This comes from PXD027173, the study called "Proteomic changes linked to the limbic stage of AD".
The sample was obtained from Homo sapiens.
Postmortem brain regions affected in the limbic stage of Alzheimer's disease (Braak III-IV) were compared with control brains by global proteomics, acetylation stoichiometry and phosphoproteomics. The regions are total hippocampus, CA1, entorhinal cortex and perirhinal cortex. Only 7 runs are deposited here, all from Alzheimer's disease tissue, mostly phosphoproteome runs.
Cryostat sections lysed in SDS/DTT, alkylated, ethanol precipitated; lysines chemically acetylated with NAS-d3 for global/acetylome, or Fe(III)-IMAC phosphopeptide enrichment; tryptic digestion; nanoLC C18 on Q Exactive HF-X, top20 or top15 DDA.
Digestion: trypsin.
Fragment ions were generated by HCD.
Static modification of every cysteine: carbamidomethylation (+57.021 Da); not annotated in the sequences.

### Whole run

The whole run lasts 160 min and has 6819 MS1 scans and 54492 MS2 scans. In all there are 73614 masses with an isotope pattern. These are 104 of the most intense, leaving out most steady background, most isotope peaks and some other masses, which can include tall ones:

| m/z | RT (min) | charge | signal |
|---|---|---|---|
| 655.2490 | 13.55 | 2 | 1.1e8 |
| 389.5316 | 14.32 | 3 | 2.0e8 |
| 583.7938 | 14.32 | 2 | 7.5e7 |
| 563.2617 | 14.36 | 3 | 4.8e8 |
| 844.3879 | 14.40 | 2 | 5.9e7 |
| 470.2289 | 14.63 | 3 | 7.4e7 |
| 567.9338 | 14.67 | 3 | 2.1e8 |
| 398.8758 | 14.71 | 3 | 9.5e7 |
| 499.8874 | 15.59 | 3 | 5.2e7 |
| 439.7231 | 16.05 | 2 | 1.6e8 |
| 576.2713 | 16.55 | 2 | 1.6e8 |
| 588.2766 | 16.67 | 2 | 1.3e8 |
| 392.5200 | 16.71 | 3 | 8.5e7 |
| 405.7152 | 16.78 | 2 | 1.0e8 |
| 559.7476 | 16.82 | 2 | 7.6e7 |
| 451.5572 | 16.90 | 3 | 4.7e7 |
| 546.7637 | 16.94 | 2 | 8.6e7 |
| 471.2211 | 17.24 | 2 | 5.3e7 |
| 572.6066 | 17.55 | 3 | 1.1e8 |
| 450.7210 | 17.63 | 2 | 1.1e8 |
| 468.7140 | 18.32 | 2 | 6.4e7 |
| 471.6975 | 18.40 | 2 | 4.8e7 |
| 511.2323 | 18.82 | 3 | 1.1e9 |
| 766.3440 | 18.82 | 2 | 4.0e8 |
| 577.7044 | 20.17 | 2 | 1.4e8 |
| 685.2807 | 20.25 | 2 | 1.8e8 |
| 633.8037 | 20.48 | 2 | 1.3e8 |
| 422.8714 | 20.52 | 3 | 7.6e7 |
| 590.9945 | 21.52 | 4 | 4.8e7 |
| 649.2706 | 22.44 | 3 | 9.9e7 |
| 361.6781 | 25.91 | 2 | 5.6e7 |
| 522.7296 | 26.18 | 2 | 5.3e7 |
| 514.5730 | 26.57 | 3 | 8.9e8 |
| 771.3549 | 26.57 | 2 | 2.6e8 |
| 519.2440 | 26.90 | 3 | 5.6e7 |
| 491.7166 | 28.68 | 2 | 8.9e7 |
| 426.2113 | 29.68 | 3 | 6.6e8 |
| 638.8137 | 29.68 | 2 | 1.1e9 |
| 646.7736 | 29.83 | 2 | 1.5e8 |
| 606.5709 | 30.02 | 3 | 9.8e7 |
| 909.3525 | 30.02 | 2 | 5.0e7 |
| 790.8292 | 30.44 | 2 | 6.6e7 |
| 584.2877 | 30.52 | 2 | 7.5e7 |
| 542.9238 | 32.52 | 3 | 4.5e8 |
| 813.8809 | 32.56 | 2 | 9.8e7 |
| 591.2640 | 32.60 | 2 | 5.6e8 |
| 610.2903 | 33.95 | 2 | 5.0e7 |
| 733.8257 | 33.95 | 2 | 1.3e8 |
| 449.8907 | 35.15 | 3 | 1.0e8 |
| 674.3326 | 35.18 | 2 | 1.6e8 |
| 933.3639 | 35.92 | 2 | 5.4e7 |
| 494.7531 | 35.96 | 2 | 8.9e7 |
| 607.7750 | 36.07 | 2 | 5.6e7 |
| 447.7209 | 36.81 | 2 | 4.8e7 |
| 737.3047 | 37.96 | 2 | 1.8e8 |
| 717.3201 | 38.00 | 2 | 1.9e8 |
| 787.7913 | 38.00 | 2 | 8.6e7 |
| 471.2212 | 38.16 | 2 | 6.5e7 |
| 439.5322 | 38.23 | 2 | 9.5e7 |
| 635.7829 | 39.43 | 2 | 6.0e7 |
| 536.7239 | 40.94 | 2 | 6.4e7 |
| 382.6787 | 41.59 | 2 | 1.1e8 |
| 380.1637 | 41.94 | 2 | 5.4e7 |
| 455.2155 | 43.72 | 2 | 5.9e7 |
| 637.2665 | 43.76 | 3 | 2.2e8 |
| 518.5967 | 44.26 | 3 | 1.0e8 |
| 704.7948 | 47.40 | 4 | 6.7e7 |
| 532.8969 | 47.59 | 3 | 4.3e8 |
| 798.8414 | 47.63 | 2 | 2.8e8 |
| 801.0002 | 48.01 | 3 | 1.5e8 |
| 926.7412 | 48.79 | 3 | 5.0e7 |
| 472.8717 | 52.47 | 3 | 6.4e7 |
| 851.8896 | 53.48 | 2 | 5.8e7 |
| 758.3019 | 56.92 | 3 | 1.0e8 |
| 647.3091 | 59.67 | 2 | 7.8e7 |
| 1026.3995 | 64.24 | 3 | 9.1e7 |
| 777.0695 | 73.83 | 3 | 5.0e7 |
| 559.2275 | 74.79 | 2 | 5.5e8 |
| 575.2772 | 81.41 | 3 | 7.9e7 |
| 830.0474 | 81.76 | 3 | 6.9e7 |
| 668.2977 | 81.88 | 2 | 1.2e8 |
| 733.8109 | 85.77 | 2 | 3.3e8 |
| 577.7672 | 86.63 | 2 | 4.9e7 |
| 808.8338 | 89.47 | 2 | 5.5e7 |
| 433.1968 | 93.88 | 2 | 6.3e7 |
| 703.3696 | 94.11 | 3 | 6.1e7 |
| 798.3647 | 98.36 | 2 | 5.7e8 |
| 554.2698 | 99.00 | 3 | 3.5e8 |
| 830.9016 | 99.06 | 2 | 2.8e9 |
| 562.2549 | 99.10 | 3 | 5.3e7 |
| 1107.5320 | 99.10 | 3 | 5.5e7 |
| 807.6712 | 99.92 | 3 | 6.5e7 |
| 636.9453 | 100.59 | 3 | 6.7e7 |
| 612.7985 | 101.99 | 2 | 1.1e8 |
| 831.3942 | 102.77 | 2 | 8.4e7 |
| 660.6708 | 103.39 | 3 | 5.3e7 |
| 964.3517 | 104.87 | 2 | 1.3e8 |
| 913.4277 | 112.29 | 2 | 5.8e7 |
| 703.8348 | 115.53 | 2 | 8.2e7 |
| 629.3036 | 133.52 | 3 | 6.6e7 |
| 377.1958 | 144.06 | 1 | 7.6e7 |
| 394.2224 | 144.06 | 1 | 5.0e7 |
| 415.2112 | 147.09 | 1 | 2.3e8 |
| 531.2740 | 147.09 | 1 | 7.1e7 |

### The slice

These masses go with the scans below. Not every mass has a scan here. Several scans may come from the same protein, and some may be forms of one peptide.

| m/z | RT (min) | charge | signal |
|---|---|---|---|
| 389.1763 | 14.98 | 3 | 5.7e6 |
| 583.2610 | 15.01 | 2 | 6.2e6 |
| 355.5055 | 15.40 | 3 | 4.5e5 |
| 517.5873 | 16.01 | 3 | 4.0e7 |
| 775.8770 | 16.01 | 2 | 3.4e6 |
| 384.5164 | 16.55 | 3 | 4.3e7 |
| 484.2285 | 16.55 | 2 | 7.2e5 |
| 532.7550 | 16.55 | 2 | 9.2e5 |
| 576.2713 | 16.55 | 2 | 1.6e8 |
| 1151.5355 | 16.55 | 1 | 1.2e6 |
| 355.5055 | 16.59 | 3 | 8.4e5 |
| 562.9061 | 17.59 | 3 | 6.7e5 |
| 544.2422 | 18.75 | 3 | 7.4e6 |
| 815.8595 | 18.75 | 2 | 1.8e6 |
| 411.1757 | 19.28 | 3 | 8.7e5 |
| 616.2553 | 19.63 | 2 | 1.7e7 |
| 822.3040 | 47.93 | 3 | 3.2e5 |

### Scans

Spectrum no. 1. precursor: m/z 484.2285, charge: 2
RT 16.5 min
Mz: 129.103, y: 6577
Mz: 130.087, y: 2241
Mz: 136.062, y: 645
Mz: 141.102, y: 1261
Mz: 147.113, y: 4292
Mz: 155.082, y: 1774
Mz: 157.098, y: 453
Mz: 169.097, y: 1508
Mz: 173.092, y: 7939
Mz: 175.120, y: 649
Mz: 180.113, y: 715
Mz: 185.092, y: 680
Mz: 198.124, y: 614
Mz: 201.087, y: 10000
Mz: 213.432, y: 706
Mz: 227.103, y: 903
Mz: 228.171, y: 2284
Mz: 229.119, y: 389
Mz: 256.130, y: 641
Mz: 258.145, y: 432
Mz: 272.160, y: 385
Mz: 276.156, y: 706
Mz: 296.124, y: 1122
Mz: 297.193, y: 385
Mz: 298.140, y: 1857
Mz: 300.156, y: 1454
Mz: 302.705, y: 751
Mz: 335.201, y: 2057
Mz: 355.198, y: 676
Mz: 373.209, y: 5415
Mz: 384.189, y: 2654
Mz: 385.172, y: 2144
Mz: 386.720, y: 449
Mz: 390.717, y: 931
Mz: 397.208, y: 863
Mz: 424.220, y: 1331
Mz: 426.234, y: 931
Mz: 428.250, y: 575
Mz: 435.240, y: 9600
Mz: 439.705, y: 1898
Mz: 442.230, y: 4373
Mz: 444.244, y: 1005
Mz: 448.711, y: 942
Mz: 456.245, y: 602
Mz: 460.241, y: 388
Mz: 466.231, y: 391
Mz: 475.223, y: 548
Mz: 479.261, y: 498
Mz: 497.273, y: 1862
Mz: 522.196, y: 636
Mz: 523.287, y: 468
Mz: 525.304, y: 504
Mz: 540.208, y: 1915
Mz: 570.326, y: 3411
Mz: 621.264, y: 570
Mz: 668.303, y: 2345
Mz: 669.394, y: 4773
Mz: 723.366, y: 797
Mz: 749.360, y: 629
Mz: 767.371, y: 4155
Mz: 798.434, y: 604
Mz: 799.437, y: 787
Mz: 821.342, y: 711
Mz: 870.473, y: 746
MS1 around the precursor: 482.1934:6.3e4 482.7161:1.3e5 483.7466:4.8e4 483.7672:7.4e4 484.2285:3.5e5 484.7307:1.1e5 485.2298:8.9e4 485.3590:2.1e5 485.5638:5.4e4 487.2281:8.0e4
Suggested sequence: AEVKS[+79.9663]PEK (99%)
Assignments: y1 at 147.113, y2 at 276.156, y3 at 373.209, y4 at 540.208, y5 at 668.303, y6 at 767.371, y6++ at 384.189, y7++ at 448.711, b2 at 201.087, b3 at 300.156, b4 at 428.250, b7 at 821.342, y1-H2O at 129.103, y1-NH3 at 130.087, y2-H2O at 258.145, y3-H2O at 355.198, y4-H3PO4 at 442.230, y4-H2O at 522.196, y5-H3PO4 at 570.326, y6-H3PO4 at 669.394, y6-H2O at 749.360, y6-H3PO4++ at 335.201, y7-H3PO4 at 798.434, y7-H2O++ at 439.705, b5-H3PO4 at 497.273, b7-H3PO4 at 723.366, a2 at 173.092, a3 at 272.160, p-H3PO4++ at 435.240, p-H2O++ at 475.223, PE internal at 227.103, VK internal at 228.171, EV internal at 229.119

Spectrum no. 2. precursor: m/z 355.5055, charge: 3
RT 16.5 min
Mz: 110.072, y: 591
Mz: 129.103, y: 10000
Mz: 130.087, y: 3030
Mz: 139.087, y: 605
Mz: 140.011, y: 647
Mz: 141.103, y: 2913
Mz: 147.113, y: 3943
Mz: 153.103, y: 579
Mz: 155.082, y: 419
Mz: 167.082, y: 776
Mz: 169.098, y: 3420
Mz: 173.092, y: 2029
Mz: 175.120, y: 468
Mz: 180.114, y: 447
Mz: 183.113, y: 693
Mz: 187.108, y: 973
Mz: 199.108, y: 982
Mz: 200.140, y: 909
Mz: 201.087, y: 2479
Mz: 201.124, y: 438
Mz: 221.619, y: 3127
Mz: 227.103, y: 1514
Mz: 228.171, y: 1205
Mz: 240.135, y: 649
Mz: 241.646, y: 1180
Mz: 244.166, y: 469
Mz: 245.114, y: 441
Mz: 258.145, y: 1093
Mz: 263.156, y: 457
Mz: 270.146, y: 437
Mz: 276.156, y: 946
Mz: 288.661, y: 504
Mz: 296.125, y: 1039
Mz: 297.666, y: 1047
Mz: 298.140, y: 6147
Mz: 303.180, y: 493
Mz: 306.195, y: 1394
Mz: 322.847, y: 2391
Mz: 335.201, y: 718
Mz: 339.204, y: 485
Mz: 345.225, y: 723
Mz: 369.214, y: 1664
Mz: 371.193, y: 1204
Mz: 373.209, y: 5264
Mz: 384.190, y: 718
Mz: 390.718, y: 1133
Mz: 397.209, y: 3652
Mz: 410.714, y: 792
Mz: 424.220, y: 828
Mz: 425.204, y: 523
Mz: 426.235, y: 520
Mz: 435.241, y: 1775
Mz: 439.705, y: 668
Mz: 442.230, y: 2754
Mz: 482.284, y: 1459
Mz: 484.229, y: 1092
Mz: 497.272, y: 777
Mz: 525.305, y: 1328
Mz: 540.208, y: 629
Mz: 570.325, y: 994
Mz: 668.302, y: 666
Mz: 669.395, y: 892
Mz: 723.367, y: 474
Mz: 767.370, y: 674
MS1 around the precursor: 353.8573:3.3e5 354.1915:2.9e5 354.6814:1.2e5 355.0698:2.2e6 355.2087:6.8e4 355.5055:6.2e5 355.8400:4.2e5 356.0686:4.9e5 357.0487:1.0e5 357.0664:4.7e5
Compared with scan 1, this peptide measures about 97.05 Da heavier. Recurring here: scan 1's y1, y2, y3, y4, y5, y6 and y6++. Moved by the same mass: scan 1's b2 to 298.140 (b3 here), b3 to 397.209 (b4 here), b4 to 525.305 (b5 here).
Suggested sequence: PAEVKS[+79.9663]PEK (99%)
Assignments: y1 at 147.113, y2 at 276.156, y3 at 373.209, y3++ at 187.108, y4 at 540.208, y5 at 668.302, y6 at 767.370, y6++ at 384.190, y8++ at 484.229, b2 at 169.098, b3 at 298.140, b4 at 397.209, b5 at 525.305, b5++ at 263.156, y1-H2O at 129.103, y1-NH3 at 130.087, y2-H2O at 258.145, y4-H3PO4 at 442.230, y4-H3PO4++ at 221.619, y5-H3PO4 at 570.325, y6-H3PO4 at 669.395, y6-H3PO4++ at 335.201, y7-H2O++ at 439.705, y8-H3PO4++ at 435.241, b6-H3PO4++ at 297.666, b8-H3PO4++ at 410.714, a2 at 141.103, a3 at 270.146, a4 at 369.214, p-H3PO4+++ at 322.847, AE-CO internal at 173.092, PE-CO internal at 199.108, AE internal at 201.087, PE internal at 227.103, VK internal at 228.171

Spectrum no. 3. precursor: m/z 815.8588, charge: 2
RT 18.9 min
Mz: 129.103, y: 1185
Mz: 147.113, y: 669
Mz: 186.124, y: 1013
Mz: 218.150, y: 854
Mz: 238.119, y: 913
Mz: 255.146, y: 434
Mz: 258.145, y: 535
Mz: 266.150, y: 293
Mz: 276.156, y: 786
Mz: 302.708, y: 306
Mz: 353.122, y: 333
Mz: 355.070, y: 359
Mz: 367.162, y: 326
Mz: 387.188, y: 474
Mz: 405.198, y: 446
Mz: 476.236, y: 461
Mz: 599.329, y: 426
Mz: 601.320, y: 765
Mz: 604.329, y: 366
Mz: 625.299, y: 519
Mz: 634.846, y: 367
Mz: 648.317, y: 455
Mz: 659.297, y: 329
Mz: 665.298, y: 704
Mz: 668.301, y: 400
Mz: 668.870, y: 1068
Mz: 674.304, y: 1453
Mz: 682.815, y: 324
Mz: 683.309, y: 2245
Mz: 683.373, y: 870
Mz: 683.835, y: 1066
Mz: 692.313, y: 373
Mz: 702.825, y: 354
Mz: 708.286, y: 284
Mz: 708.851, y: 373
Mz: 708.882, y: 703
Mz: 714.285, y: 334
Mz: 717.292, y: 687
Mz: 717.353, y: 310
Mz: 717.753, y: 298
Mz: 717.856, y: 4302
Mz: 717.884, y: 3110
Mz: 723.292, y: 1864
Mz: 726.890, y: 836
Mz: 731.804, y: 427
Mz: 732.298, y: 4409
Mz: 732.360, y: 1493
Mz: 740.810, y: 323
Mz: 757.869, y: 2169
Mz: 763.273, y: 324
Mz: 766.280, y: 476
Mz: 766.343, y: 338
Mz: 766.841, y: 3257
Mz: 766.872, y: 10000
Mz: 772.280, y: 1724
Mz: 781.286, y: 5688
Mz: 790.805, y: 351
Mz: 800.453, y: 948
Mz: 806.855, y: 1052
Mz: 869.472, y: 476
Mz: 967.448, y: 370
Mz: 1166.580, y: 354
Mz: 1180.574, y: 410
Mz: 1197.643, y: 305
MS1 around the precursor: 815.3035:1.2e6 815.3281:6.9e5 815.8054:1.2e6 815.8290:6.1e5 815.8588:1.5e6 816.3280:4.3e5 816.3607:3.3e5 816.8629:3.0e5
Suggested sequence: S[+79.9663]PAEAKS[+79.9663]PVKEEAK (99%)
Assignments: y1 at 147.113, y2 at 218.150, y4 at 476.236, y5 at 604.329, y7 at 800.453, y8 at 967.448, y10 at 1166.580, y11++ at 648.317, y12++ at 683.835, y13++ at 732.360, y1-H2O at 129.103, y8-H3PO4 at 869.472, y11-H3PO4 at 1197.643, y11-H3PO4++ at 599.329, y12-H3PO4++ at 634.846, y13-H3PO4++ at 683.373, b3-H3PO4 at 238.119, b4-H3PO4 at 367.162, p-H3PO4++ at 766.872, p-H2O++ at 806.855, KEE internal at 387.188

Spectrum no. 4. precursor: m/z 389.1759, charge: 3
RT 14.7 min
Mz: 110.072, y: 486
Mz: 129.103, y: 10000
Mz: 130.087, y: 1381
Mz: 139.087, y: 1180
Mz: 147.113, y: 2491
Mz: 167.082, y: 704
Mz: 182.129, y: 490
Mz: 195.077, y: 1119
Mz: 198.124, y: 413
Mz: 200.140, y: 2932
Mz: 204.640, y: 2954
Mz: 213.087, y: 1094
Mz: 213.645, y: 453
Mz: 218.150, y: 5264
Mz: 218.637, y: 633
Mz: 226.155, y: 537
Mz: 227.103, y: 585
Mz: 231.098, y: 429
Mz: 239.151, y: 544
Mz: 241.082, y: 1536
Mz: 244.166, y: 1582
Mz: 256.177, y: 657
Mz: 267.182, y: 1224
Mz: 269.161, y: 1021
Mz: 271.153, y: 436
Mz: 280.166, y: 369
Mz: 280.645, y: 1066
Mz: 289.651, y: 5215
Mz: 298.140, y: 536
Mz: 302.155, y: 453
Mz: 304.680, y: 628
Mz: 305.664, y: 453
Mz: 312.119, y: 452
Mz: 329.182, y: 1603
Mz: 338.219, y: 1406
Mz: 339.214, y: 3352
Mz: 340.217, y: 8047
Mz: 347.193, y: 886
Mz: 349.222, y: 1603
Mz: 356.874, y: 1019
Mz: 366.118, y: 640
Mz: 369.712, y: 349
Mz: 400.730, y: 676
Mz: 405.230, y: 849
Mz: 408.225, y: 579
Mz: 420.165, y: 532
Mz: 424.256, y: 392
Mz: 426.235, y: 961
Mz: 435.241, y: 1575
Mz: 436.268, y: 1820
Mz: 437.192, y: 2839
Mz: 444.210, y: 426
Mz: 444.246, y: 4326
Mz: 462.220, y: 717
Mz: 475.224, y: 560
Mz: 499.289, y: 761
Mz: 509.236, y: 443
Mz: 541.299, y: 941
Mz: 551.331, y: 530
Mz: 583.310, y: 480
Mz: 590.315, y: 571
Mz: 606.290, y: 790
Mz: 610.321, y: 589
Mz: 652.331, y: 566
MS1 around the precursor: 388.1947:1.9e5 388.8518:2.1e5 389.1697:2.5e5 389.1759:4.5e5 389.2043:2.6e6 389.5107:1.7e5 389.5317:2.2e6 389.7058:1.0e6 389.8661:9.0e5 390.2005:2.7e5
Suggested sequence: EEAKS[+79.9663]PPEAK (99%)
Assignments: y1 at 147.113, y2 at 218.150, y3 at 347.193, y4 at 444.246, y5 at 541.299, y5++ at 271.153, y1-H2O at 129.103, y1-NH3 at 130.087, y2-H2O at 200.140, y3-H2O at 329.182, y4-H2O at 426.235, y6-H3PO4 at 610.321, y6-H3PO4++ at 305.664, y7-H3PO4++ at 369.712, y8-H3PO4++ at 405.230, b2-H2O at 241.082, b3-H2O at 312.119, a2 at 231.098, PEA internal at 298.140

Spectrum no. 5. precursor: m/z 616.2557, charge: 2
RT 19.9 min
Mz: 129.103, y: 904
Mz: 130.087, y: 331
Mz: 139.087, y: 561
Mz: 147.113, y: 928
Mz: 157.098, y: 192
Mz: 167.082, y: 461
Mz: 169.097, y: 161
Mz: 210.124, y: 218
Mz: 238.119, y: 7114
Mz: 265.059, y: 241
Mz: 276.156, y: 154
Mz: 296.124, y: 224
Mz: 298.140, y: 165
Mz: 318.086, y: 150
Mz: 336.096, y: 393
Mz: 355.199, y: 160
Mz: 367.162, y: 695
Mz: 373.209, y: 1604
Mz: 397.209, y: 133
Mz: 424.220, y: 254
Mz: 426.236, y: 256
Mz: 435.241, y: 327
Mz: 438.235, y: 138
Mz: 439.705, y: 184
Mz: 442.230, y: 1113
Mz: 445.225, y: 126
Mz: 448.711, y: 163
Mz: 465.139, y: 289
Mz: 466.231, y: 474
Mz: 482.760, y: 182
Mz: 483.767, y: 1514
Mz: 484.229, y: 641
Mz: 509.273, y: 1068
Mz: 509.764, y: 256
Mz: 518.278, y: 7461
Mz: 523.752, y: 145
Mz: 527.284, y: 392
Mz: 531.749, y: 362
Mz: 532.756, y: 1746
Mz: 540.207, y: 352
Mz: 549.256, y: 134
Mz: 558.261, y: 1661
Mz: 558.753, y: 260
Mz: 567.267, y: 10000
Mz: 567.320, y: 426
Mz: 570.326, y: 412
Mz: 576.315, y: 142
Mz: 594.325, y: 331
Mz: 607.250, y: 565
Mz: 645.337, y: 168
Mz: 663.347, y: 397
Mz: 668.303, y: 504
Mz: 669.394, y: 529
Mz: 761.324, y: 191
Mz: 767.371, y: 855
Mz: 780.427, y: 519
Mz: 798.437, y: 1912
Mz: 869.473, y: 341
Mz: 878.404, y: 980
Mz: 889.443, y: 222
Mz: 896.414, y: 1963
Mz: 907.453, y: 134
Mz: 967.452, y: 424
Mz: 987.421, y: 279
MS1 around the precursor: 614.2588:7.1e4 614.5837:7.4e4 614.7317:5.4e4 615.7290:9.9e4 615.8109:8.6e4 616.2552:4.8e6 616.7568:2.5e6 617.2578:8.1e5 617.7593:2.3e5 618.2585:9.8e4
Against scan 2, this peptide measures about 167.00 Da heavier. Shared peaks include that scan's y1, y2, y3, y4, y5, y6 and y8++. Moved by the same mass: that scan's b2 to 336.096 (b3 here), b3 to 465.139 (b4 here).
Suggested sequence: S[+79.9663]PAEVKS[+79.9663]PEK (99%)
Assignments: y1 at 147.113, y2 at 276.156, y3 at 373.209, y4 at 540.207, y5 at 668.303, y6 at 767.371, y7 at 896.414, y7++ at 448.711, y8 at 967.452, y8++ at 484.229, y9++ at 532.756, b2 at 265.059, b3 at 336.096, b4 at 465.139, y1-H2O at 129.103, y1-NH3 at 130.087, y3-H2O at 355.199, y4-H3PO4 at 442.230, y5-H3PO4 at 570.326, y6-H3PO4 at 669.394, y7-H3PO4 at 798.437, y7-H2O at 878.404, y7-H2O++ at 439.705, y8-H3PO4 at 869.473, y8-H3PO4++ at 435.241, y9-H3PO4++ at 483.767, y9-H2O++ at 523.752, b2-H3PO4 at 167.082, b3-H3PO4 at 238.119, b3-H2O at 318.086, b4-H3PO4 at 367.162, b5-H3PO4 at 466.231, b6-H3PO4 at 594.325, b7-H3PO4 at 761.324, b9-H3PO4 at 987.421, p-H3PO4++ at 567.267, p-H2O++ at 607.250, PA internal at 169.097, PAE internal at 298.140, PAEV internal at 397.209

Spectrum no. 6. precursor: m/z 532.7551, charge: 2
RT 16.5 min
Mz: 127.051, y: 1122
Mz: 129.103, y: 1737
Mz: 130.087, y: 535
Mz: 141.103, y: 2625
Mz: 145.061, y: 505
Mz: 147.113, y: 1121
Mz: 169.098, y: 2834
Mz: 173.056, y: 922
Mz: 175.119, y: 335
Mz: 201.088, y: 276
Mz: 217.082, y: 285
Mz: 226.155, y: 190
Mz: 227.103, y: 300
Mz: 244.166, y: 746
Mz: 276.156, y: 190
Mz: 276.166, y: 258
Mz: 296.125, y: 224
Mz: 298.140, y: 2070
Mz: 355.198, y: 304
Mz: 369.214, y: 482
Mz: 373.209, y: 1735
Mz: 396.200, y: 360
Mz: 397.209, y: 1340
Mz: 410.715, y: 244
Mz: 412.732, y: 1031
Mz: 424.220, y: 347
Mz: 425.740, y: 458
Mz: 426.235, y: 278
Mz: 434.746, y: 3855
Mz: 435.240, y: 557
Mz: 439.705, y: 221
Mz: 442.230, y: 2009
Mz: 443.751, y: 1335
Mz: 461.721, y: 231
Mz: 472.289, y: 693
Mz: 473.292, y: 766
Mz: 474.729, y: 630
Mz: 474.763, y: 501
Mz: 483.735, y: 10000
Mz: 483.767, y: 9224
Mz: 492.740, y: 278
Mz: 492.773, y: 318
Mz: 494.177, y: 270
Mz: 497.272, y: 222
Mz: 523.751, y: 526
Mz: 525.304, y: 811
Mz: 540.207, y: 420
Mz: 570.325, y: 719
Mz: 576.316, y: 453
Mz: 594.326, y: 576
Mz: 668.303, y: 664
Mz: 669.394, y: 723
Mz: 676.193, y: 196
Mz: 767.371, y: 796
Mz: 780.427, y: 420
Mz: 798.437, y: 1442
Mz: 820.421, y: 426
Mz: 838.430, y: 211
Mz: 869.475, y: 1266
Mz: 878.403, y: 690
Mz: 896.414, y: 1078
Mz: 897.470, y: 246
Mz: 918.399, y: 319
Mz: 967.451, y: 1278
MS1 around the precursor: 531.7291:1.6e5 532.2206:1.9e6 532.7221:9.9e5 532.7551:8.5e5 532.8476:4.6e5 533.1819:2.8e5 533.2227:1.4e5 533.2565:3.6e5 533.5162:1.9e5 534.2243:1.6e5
The same neutral mass as scan 2, in a different charge state and at about the same time. Recurring here: that scan's b4, b5, y1, y2, y3, y4, y5 and y6.
Suggested sequence: PAEVKS[+79.9663]PEK (99%)
Assignments: y1 at 147.113, y2 at 276.156, y3 at 373.209, y4 at 540.207, y5 at 668.303, y6 at 767.371, y7 at 896.414, y8 at 967.451, b2 at 169.098, b3 at 298.140, b4 at 397.209, b5 at 525.304, b8 at 918.399, y1-H2O at 129.103, y1-NH3 at 130.087, y3-H2O at 355.198, y4-H3PO4 at 442.230, y5-H3PO4 at 570.325, y6-H3PO4 at 669.394, y7-H3PO4 at 798.437, y7-H2O at 878.403, y7-H2O++ at 439.705, y8-H3PO4 at 869.475, y8-H3PO4++ at 435.240, b6-H3PO4 at 594.326, b8-H3PO4 at 820.421, b8-H3PO4++ at 410.715, a2 at 141.103, a4 at 369.214, p-H3PO4++ at 483.767, p-H2O++ at 523.751, AE internal at 201.088, PE internal at 227.103

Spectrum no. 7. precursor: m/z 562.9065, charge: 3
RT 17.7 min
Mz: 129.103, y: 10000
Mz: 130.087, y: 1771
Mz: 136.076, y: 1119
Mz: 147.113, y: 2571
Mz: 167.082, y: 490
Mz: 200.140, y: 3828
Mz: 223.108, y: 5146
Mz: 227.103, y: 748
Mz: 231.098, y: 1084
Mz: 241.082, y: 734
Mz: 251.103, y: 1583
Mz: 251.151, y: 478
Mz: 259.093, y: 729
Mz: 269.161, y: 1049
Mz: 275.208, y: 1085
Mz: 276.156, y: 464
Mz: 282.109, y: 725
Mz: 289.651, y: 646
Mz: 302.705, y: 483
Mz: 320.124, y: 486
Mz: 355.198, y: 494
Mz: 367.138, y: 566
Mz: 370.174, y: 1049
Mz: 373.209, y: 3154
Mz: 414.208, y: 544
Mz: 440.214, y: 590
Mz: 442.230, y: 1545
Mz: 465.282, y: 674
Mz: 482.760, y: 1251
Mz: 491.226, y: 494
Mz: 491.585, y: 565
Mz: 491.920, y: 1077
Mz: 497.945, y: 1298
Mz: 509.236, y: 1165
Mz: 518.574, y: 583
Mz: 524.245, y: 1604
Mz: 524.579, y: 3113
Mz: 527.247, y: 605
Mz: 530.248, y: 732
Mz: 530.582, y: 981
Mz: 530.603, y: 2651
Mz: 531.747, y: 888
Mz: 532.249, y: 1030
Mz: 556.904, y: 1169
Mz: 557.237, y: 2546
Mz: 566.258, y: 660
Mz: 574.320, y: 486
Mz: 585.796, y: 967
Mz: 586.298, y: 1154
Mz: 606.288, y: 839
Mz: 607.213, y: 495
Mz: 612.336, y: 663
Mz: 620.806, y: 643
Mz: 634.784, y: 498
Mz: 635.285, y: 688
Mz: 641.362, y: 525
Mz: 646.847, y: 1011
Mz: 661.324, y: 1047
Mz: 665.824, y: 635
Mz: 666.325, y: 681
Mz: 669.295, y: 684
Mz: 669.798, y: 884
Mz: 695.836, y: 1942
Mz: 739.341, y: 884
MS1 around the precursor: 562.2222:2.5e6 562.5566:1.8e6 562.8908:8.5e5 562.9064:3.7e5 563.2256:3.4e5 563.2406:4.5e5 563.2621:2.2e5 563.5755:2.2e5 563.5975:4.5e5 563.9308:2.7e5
Against scan 4, this peptide measures about 521.19 Da heavier. Shared peaks include that scan's y1. Shifted by that mass, divided by the ion's charge: scan 4's y2 to 739.341 (y6 here), y5++ to 531.747 (y9++ here).
Suggested sequence: EEAKS[+79.9663]PPEAKS[+79.9663]PEK (99%)
Assignments: y1 at 147.113, y2 at 276.156, y3 at 373.209, y6 at 739.341, y6++ at 370.174, y9++ at 531.747, b2 at 259.093, y1-H2O at 129.103, y1-NH3 at 130.087, y3-H2O at 355.198, y4-H3PO4 at 442.230, y6-H3PO4 at 641.362, y9-H3PO4++ at 482.760, y10-H3PO4++ at 566.258, y12-H3PO4++ at 665.824, b2-H2O at 241.082, b4-H2O at 440.214, b5-H3PO4 at 527.247, b5-H2O at 607.213, a2 at 231.098, p-H3PO4+++ at 530.248, p-H2O+++ at 556.904, AKS[+79.9663] internal at 367.138, p-H3PO4+++ isotope at 530.582, y9++ isotope at 532.249, y12-H3PO4++ isotope at 666.325

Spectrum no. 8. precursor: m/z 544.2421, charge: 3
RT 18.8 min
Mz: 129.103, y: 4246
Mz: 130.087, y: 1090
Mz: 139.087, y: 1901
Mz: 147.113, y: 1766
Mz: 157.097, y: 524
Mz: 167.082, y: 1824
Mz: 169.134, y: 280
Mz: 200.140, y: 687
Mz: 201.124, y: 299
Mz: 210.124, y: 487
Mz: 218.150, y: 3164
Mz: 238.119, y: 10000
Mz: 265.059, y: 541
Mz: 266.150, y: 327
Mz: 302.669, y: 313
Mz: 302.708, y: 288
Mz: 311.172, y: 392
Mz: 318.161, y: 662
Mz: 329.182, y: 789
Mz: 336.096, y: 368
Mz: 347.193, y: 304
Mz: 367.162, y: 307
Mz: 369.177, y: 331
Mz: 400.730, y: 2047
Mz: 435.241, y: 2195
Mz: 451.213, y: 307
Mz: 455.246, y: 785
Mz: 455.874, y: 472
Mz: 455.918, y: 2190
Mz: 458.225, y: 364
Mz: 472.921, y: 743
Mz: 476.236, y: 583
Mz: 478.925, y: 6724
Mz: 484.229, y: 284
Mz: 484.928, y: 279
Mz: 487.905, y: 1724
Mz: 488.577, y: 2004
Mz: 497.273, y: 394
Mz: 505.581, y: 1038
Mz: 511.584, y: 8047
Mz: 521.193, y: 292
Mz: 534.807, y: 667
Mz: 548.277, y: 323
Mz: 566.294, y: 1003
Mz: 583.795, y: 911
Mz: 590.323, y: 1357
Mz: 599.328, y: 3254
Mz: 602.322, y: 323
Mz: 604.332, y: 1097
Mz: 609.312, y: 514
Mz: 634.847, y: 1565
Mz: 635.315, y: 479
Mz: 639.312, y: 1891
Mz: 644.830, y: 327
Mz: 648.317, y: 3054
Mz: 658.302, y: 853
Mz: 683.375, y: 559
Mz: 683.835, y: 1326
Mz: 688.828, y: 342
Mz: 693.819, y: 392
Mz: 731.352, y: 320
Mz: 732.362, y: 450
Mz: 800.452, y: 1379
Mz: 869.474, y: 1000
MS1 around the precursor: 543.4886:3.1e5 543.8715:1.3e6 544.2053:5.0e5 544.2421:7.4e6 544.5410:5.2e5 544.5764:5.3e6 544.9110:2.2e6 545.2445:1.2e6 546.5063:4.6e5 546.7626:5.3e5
Same neutral mass as scan 3, in a different charge state and at about the same time. Shared peaks include scan 3's y1, y2, y4, y5, y7, y11++, y12++ and y13++.
Suggested sequence: S[+79.9663]PAEAKS[+79.9663]PVKEEAK (99%)
Assignments: y1 at 147.113, y2 at 218.150, y3 at 347.193, y4 at 476.236, y5 at 604.332, y5++ at 302.669, y7 at 800.452, y7++ at 400.730, y8++ at 484.229, y9++ at 548.277, y10++ at 583.795, y11++ at 648.317, y12++ at 683.835, y13++ at 732.362, y13+++ at 488.577, b2 at 265.059, b3 at 336.096, y1-H2O at 129.103, y1-NH3 at 130.087, y2-H2O at 200.140, y2-NH3 at 201.124, y3-H2O at 329.182, y4-H2O at 458.225, y8-H3PO4 at 869.474, y8-H3PO4++ at 435.241, y10-H3PO4++ at 534.807, y11-H3PO4++ at 599.328, y11-H2O++ at 639.312, y12-H3PO4++ at 634.847, y13-H3PO4++ at 683.375, b2-H3PO4 at 167.082, b3-H3PO4 at 238.119, b4-H3PO4 at 367.162, b6-H3PO4 at 566.294, b12-H3PO4++ at 658.302, b13-H3PO4++ at 693.819, p-H3PO4+++ at 511.584, PAEA internal at 369.177, PAEAK internal at 497.273

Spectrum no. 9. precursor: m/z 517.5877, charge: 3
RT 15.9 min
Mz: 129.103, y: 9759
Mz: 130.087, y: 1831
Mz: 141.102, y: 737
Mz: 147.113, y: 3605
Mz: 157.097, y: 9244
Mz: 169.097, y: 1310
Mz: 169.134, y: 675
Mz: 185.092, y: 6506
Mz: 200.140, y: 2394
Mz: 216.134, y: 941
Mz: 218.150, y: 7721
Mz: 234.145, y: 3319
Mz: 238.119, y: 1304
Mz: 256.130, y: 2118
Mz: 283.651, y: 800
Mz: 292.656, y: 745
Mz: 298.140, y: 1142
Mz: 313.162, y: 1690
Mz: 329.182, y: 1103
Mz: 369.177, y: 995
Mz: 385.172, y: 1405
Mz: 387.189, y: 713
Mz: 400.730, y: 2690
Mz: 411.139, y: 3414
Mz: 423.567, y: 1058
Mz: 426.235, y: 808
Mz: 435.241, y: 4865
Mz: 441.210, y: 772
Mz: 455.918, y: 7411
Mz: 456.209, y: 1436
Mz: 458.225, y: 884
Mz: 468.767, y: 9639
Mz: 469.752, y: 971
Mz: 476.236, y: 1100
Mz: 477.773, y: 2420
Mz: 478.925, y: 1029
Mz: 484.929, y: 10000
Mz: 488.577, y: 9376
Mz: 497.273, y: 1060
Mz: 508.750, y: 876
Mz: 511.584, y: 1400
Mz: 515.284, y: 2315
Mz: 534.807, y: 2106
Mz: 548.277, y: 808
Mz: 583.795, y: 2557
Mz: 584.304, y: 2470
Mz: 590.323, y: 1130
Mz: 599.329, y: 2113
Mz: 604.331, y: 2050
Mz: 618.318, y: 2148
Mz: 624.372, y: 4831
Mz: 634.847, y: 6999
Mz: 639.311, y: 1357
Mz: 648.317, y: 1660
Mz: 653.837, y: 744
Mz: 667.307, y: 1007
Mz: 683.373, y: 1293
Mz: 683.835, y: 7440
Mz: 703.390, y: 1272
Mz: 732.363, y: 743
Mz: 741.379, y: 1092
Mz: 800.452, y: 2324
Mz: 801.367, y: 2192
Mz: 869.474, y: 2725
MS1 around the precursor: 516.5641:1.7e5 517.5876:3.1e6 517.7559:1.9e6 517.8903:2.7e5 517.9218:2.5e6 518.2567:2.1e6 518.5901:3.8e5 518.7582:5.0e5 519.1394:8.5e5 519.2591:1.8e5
Against scan 3, this peptide measures about 79.96 Da lighter. Shared peaks include that scan's y1, y2, y4, y5, y7, y11++, y12++ and y13++.
Suggested sequence: SPAEAKS[+79.9663]PVKEEAK (99%)
Assignments: y1 at 147.113, y2 at 218.150, y4 at 476.236, y5 at 604.331, y7 at 800.452, y7++ at 400.730, y9++ at 548.277, y10++ at 583.795, y11++ at 648.317, y12++ at 683.835, y13++ at 732.363, y13+++ at 488.577, b2 at 185.092, b3 at 256.130, b4 at 385.172, b5 at 456.209, b6 at 584.304, b6++ at 292.656, b12++ at 667.307, y1-H2O at 129.103, y1-NH3 at 130.087, y2-H2O at 200.140, y3-H2O at 329.182, y4-H2O at 458.225, y8-H3PO4 at 869.474, y8-H3PO4++ at 435.241, y10-H3PO4++ at 534.807, y11-H3PO4++ at 599.329, y11-H2O++ at 639.311, y12-H3PO4++ at 634.847, y13-H3PO4++ at 683.373, b3-H2O at 238.119, b6-H2O++ at 283.651, b12-H3PO4++ at 618.318, b13-H3PO4++ at 653.837, a2 at 157.097, p-H3PO4+++ at 484.929, p-H2O+++ at 511.584, PA-CO internal at 141.102, PA internal at 169.097, PAE internal at 298.140, PAEA internal at 369.177, KEE internal at 387.189, PAEAK internal at 497.273

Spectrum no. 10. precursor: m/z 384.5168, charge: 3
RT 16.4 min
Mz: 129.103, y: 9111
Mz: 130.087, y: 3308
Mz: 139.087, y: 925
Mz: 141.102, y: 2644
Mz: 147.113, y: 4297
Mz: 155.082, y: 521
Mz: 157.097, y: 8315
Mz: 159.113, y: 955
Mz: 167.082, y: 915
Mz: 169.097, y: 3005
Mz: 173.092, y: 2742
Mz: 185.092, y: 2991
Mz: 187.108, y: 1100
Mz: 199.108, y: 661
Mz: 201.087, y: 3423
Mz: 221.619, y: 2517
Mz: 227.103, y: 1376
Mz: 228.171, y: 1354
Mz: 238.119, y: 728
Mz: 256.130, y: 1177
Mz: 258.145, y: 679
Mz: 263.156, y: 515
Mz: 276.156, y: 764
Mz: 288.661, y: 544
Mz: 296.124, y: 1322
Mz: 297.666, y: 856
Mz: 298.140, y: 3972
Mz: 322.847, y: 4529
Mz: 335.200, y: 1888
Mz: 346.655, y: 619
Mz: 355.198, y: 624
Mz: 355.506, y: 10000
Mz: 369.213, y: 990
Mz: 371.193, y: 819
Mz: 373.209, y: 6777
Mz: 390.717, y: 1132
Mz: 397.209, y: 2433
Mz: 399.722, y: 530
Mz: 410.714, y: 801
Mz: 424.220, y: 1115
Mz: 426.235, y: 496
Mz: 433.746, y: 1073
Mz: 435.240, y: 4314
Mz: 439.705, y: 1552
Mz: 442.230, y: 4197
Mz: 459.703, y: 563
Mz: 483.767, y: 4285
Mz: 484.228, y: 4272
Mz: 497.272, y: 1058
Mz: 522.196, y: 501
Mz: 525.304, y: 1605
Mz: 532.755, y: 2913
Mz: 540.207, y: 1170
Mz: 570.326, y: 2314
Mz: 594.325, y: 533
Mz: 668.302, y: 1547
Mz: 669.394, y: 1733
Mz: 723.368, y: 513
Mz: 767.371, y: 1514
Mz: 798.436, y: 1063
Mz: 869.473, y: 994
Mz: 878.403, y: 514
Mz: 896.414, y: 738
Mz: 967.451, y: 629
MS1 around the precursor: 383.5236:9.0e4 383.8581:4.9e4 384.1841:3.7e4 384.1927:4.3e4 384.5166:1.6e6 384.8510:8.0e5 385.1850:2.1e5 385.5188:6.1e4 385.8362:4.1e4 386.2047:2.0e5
Relative to scan 5, the neutral mass is about 79.97 Da lighter. Recurring here: that scan's y3, y4, y5, y6, y7, y8, y8++ and y9++. Shifted by that mass: scan 5's b2 to 185.092, b3 to 256.130.
Suggested sequence: SPAEVKS[+79.9663]PEK (99%)
Assignments: y1 at 147.113, y2 at 276.156, y3 at 373.209, y3++ at 187.108, y4 at 540.207, y5 at 668.302, y6 at 767.371, y7 at 896.414, y8 at 967.451, y8++ at 484.228, y9++ at 532.755, y9+++ at 355.506, b2 at 185.092, b3 at 256.130, y1-H2O at 129.103, y1-NH3 at 130.087, y2-H2O at 258.145, y3-H2O at 355.198, y4-H3PO4 at 442.230, y4-H2O at 522.196, y4-H3PO4++ at 221.619, y5-H3PO4 at 570.326, y6-H3PO4 at 669.394, y6-H3PO4++ at 335.200, y7-H3PO4 at 798.436, y7-H2O at 878.403, y7-H3PO4++ at 399.722, y7-H2O++ at 439.705, y8-H3PO4 at 869.473, y8-H3PO4++ at 435.240, y9-H3PO4++ at 483.767, b2-H2O at 167.082, b3-H2O at 238.119, b6-H2O at 594.325, b6-H2O++ at 297.666, a2 at 157.097, PA-CO internal at 141.102, PA internal at 169.097, AE-CO internal at 173.092, PE-CO internal at 199.108, AE internal at 201.087, PE internal at 227.103, VK internal at 228.171, PAE internal at 298.140, PAEV internal at 397.209, PAEVK internal at 525.304

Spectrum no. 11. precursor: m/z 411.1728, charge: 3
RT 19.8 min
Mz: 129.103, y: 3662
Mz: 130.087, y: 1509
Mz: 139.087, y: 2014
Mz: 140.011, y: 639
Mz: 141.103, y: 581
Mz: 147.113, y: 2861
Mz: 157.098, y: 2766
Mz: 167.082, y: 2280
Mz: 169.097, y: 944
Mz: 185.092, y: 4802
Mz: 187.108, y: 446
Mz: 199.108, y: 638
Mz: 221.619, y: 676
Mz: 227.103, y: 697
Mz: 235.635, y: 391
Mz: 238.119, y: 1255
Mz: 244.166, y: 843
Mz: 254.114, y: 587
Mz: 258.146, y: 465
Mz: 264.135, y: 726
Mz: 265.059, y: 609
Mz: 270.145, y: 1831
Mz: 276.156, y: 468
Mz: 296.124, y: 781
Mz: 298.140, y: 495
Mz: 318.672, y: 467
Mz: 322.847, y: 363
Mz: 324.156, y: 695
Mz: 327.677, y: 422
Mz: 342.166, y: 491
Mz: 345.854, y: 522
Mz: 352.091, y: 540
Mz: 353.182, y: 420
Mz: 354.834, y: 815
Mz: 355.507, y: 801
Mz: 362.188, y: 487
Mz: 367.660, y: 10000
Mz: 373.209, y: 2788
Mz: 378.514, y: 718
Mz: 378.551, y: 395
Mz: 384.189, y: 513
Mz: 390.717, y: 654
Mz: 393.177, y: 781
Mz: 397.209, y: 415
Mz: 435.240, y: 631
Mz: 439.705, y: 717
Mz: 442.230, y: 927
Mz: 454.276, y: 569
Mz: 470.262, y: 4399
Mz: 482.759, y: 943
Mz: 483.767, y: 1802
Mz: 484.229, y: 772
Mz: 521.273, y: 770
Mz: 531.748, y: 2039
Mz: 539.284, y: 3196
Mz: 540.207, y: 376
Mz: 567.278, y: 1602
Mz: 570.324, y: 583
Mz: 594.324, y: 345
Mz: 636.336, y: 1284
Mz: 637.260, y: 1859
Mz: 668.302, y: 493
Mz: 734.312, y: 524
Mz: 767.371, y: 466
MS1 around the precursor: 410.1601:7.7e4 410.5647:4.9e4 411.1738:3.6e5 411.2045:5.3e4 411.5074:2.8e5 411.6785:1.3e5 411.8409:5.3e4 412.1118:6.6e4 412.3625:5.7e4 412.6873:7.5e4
The same neutral mass as scan 5, in a different charge state and at about the same time. Shared peaks include that scan's b2, y1, y2, y3, y4, y5, y6 and y8++.
Suggested sequence: S[+79.9663]PAEVKS[+79.9663]PEK (99%)
Assignments: y1 at 147.113, y2 at 276.156, y3 at 373.209, y3++ at 187.108, y4 at 540.207, y5 at 668.302, y6 at 767.371, y6++ at 384.189, y8++ at 484.229, y9+++ at 355.507, b2 at 265.059, y1-H2O at 129.103, y1-NH3 at 130.087, y2-H2O at 258.146, y4-H3PO4 at 442.230, y4-H3PO4++ at 221.619, y5-H3PO4 at 570.324, y7-H2O++ at 439.705, y8-H3PO4++ at 435.240, y9-H3PO4++ at 483.767, b2-H3PO4 at 167.082, b3-H3PO4 at 238.119, b6-H3PO4 at 594.324, a1 at 140.011, p-H3PO4+++ at 378.514, PAE internal at 298.140, PAEV internal at 397.209

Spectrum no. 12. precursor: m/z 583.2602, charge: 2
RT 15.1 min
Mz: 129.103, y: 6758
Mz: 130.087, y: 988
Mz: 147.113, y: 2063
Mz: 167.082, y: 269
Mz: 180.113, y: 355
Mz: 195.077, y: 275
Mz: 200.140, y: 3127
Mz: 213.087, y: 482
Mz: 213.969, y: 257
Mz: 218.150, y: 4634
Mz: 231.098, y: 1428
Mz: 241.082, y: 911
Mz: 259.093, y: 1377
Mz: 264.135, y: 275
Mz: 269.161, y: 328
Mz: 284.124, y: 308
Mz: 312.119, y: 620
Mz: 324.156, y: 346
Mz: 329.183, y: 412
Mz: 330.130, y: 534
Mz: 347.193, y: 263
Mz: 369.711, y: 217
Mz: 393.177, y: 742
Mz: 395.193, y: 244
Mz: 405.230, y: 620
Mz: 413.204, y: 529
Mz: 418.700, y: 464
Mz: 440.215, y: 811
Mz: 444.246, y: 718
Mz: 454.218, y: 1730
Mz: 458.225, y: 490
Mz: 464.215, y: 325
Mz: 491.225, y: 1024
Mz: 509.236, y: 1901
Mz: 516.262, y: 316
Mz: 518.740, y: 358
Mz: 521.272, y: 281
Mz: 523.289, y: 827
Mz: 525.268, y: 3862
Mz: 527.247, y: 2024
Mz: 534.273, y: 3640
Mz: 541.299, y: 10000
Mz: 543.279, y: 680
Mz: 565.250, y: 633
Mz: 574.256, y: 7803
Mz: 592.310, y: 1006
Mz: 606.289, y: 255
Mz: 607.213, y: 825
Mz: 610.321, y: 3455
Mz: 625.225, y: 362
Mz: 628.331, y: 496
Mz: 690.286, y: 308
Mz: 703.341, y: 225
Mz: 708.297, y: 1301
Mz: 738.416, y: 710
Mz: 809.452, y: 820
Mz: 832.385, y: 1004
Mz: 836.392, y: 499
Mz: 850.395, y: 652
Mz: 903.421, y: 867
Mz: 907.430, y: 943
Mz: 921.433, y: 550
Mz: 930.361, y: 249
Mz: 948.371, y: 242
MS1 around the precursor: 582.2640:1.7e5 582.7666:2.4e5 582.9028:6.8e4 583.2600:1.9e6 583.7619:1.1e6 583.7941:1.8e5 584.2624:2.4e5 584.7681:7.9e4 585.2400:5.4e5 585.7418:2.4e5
The same neutral mass as scan 4, at another charge and at about the same time. The peaks in common include scan 4's y1, y2, y3, y4 and y5.
Suggested sequence: EEAKS[+79.9663]PPEAK (99%)
Assignments: y1 at 147.113, y2 at 218.150, y3 at 347.193, y4 at 444.246, y5 at 541.299, y6 at 708.297, y7 at 836.392, y7++ at 418.700, y8 at 907.430, y8++ at 454.218, y9++ at 518.740, b2 at 259.093, b3 at 330.130, b4 at 458.225, b5 at 625.225, b8 at 948.371, y1-H2O at 129.103, y1-NH3 at 130.087, y2-H2O at 200.140, y3-H2O at 329.183, y5-H2O at 523.289, y6-H3PO4 at 610.321, y6-H2O at 690.286, y7-H3PO4 at 738.416, y7-H3PO4++ at 369.711, y8-H3PO4 at 809.452, y8-H3PO4++ at 405.230, b2-H2O at 241.082, b3-H2O at 312.119, b4-H2O at 440.215, b5-H3PO4 at 527.247, b5-H2O at 607.213, b8-H3PO4 at 850.395, b8-H2O at 930.361, b9-H3PO4 at 921.433, a2 at 231.098, p-H3PO4++ at 534.273, p-H2O++ at 574.256, PPE internal at 324.156, PPEA internal at 395.193

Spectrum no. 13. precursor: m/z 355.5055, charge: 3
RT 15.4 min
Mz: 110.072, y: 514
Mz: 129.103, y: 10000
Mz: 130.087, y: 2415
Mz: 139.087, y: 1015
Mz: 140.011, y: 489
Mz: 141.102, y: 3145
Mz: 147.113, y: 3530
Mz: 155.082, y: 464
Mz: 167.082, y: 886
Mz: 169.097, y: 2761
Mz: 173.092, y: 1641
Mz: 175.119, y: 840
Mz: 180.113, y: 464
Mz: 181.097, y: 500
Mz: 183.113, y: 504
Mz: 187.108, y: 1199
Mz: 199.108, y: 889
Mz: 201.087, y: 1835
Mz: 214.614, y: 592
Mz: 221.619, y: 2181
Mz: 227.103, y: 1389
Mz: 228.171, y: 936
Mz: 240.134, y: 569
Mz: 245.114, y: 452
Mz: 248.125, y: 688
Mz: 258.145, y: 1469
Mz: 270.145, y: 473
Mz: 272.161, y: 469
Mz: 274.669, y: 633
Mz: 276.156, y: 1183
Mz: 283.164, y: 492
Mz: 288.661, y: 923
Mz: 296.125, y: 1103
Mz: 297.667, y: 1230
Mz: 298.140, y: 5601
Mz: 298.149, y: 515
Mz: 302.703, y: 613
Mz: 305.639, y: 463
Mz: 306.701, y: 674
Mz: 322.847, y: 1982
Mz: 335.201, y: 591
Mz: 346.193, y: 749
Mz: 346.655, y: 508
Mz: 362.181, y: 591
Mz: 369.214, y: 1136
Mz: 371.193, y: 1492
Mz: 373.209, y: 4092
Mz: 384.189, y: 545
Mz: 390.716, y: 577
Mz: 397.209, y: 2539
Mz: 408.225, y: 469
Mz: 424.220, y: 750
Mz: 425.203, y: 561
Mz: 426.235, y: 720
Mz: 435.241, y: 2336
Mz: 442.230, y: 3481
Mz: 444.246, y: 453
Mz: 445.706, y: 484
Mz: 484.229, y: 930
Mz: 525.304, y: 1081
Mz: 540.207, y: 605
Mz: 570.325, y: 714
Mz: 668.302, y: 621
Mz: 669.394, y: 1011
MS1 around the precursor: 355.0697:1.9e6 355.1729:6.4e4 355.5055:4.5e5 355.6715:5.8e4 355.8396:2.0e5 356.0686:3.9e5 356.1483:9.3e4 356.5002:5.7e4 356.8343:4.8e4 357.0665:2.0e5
Same precursor as scan 2. The peaks in common include scan 2's y1, y2, y3, y3++, y4, y5, y6++ and y8++.
Suggested sequence: PAEVKS[+79.9663]PEK (99%)
Assignments: y1 at 147.113, y2 at 276.156, y3 at 373.209, y3++ at 187.108, y4 at 540.207, y5 at 668.302, y6++ at 384.189, y8++ at 484.229, b2 at 169.097, b3 at 298.140, b4 at 397.209, b5 at 525.304, b6++ at 346.655, y1-H2O at 129.103, y1-NH3 at 130.087, y2-H2O at 258.145, y4-H3PO4 at 442.230, y4-H3PO4++ at 221.619, y5-H3PO4 at 570.325, y6-H3PO4 at 669.394, y6-H3PO4++ at 335.201, y8-H3PO4++ at 435.241, b6-H3PO4++ at 297.667, b7-H3PO4++ at 346.193, a2 at 141.102, a3 at 270.145, a4 at 369.214, p-H3PO4+++ at 322.847, AE-CO internal at 173.092, PE-CO internal at 199.108, AE internal at 201.087, PE internal at 227.103, VK internal at 228.171

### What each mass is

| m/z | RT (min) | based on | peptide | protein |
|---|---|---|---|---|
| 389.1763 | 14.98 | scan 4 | EEAKS[+79.9663]PPEAK | NEFH |
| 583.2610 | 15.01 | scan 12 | EEAKS[+79.9663]PPEAK | NEFH |
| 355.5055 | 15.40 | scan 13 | PAEVKS[+79.9663]PEK | NEFH |
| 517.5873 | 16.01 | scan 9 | SPAEAKS[+79.9663]PVKEEAK | NEFH |
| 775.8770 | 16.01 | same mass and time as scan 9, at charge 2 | SPAEAKS[+79.9663]PVKEEAK | NEFH |
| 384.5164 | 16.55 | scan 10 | SPAEVKS[+79.9663]PEK | NEFH |
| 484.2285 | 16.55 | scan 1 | AEVKS[+79.9663]PEK | NEFH |
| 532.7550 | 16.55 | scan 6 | PAEVKS[+79.9663]PEK | NEFH |
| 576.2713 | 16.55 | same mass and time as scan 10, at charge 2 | SPAEVKS[+79.9663]PEK | NEFH |
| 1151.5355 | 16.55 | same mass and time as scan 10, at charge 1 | SPAEVKS[+79.9663]PEK | NEFH |
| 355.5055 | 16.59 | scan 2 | PAEVKS[+79.9663]PEK | NEFH |
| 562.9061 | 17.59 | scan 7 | EEAKS[+79.9663]PPEAKS[+79.9663]PEK | NEFH |
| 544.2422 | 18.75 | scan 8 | S[+79.9663]PAEAKS[+79.9663]PVKEEAK | NEFH |
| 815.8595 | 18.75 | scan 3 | S[+79.9663]PAEAKS[+79.9663]PVKEEAK | NEFH |
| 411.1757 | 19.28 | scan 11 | S[+79.9663]PAEVKS[+79.9663]PEK | NEFH |
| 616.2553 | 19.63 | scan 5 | S[+79.9663]PAEVKS[+79.9663]PEK | NEFH |
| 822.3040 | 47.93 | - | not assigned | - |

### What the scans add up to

- Scans 1, 2, 3, 4, 5, 6, 7, 8, 9, 10, 11, 12 and 13: 6 peptides of Neurofilament heavy polypeptide (NEFH, P12036). These scans cover residues 540-549, 556-569 and 614-627 of its 1020 residues.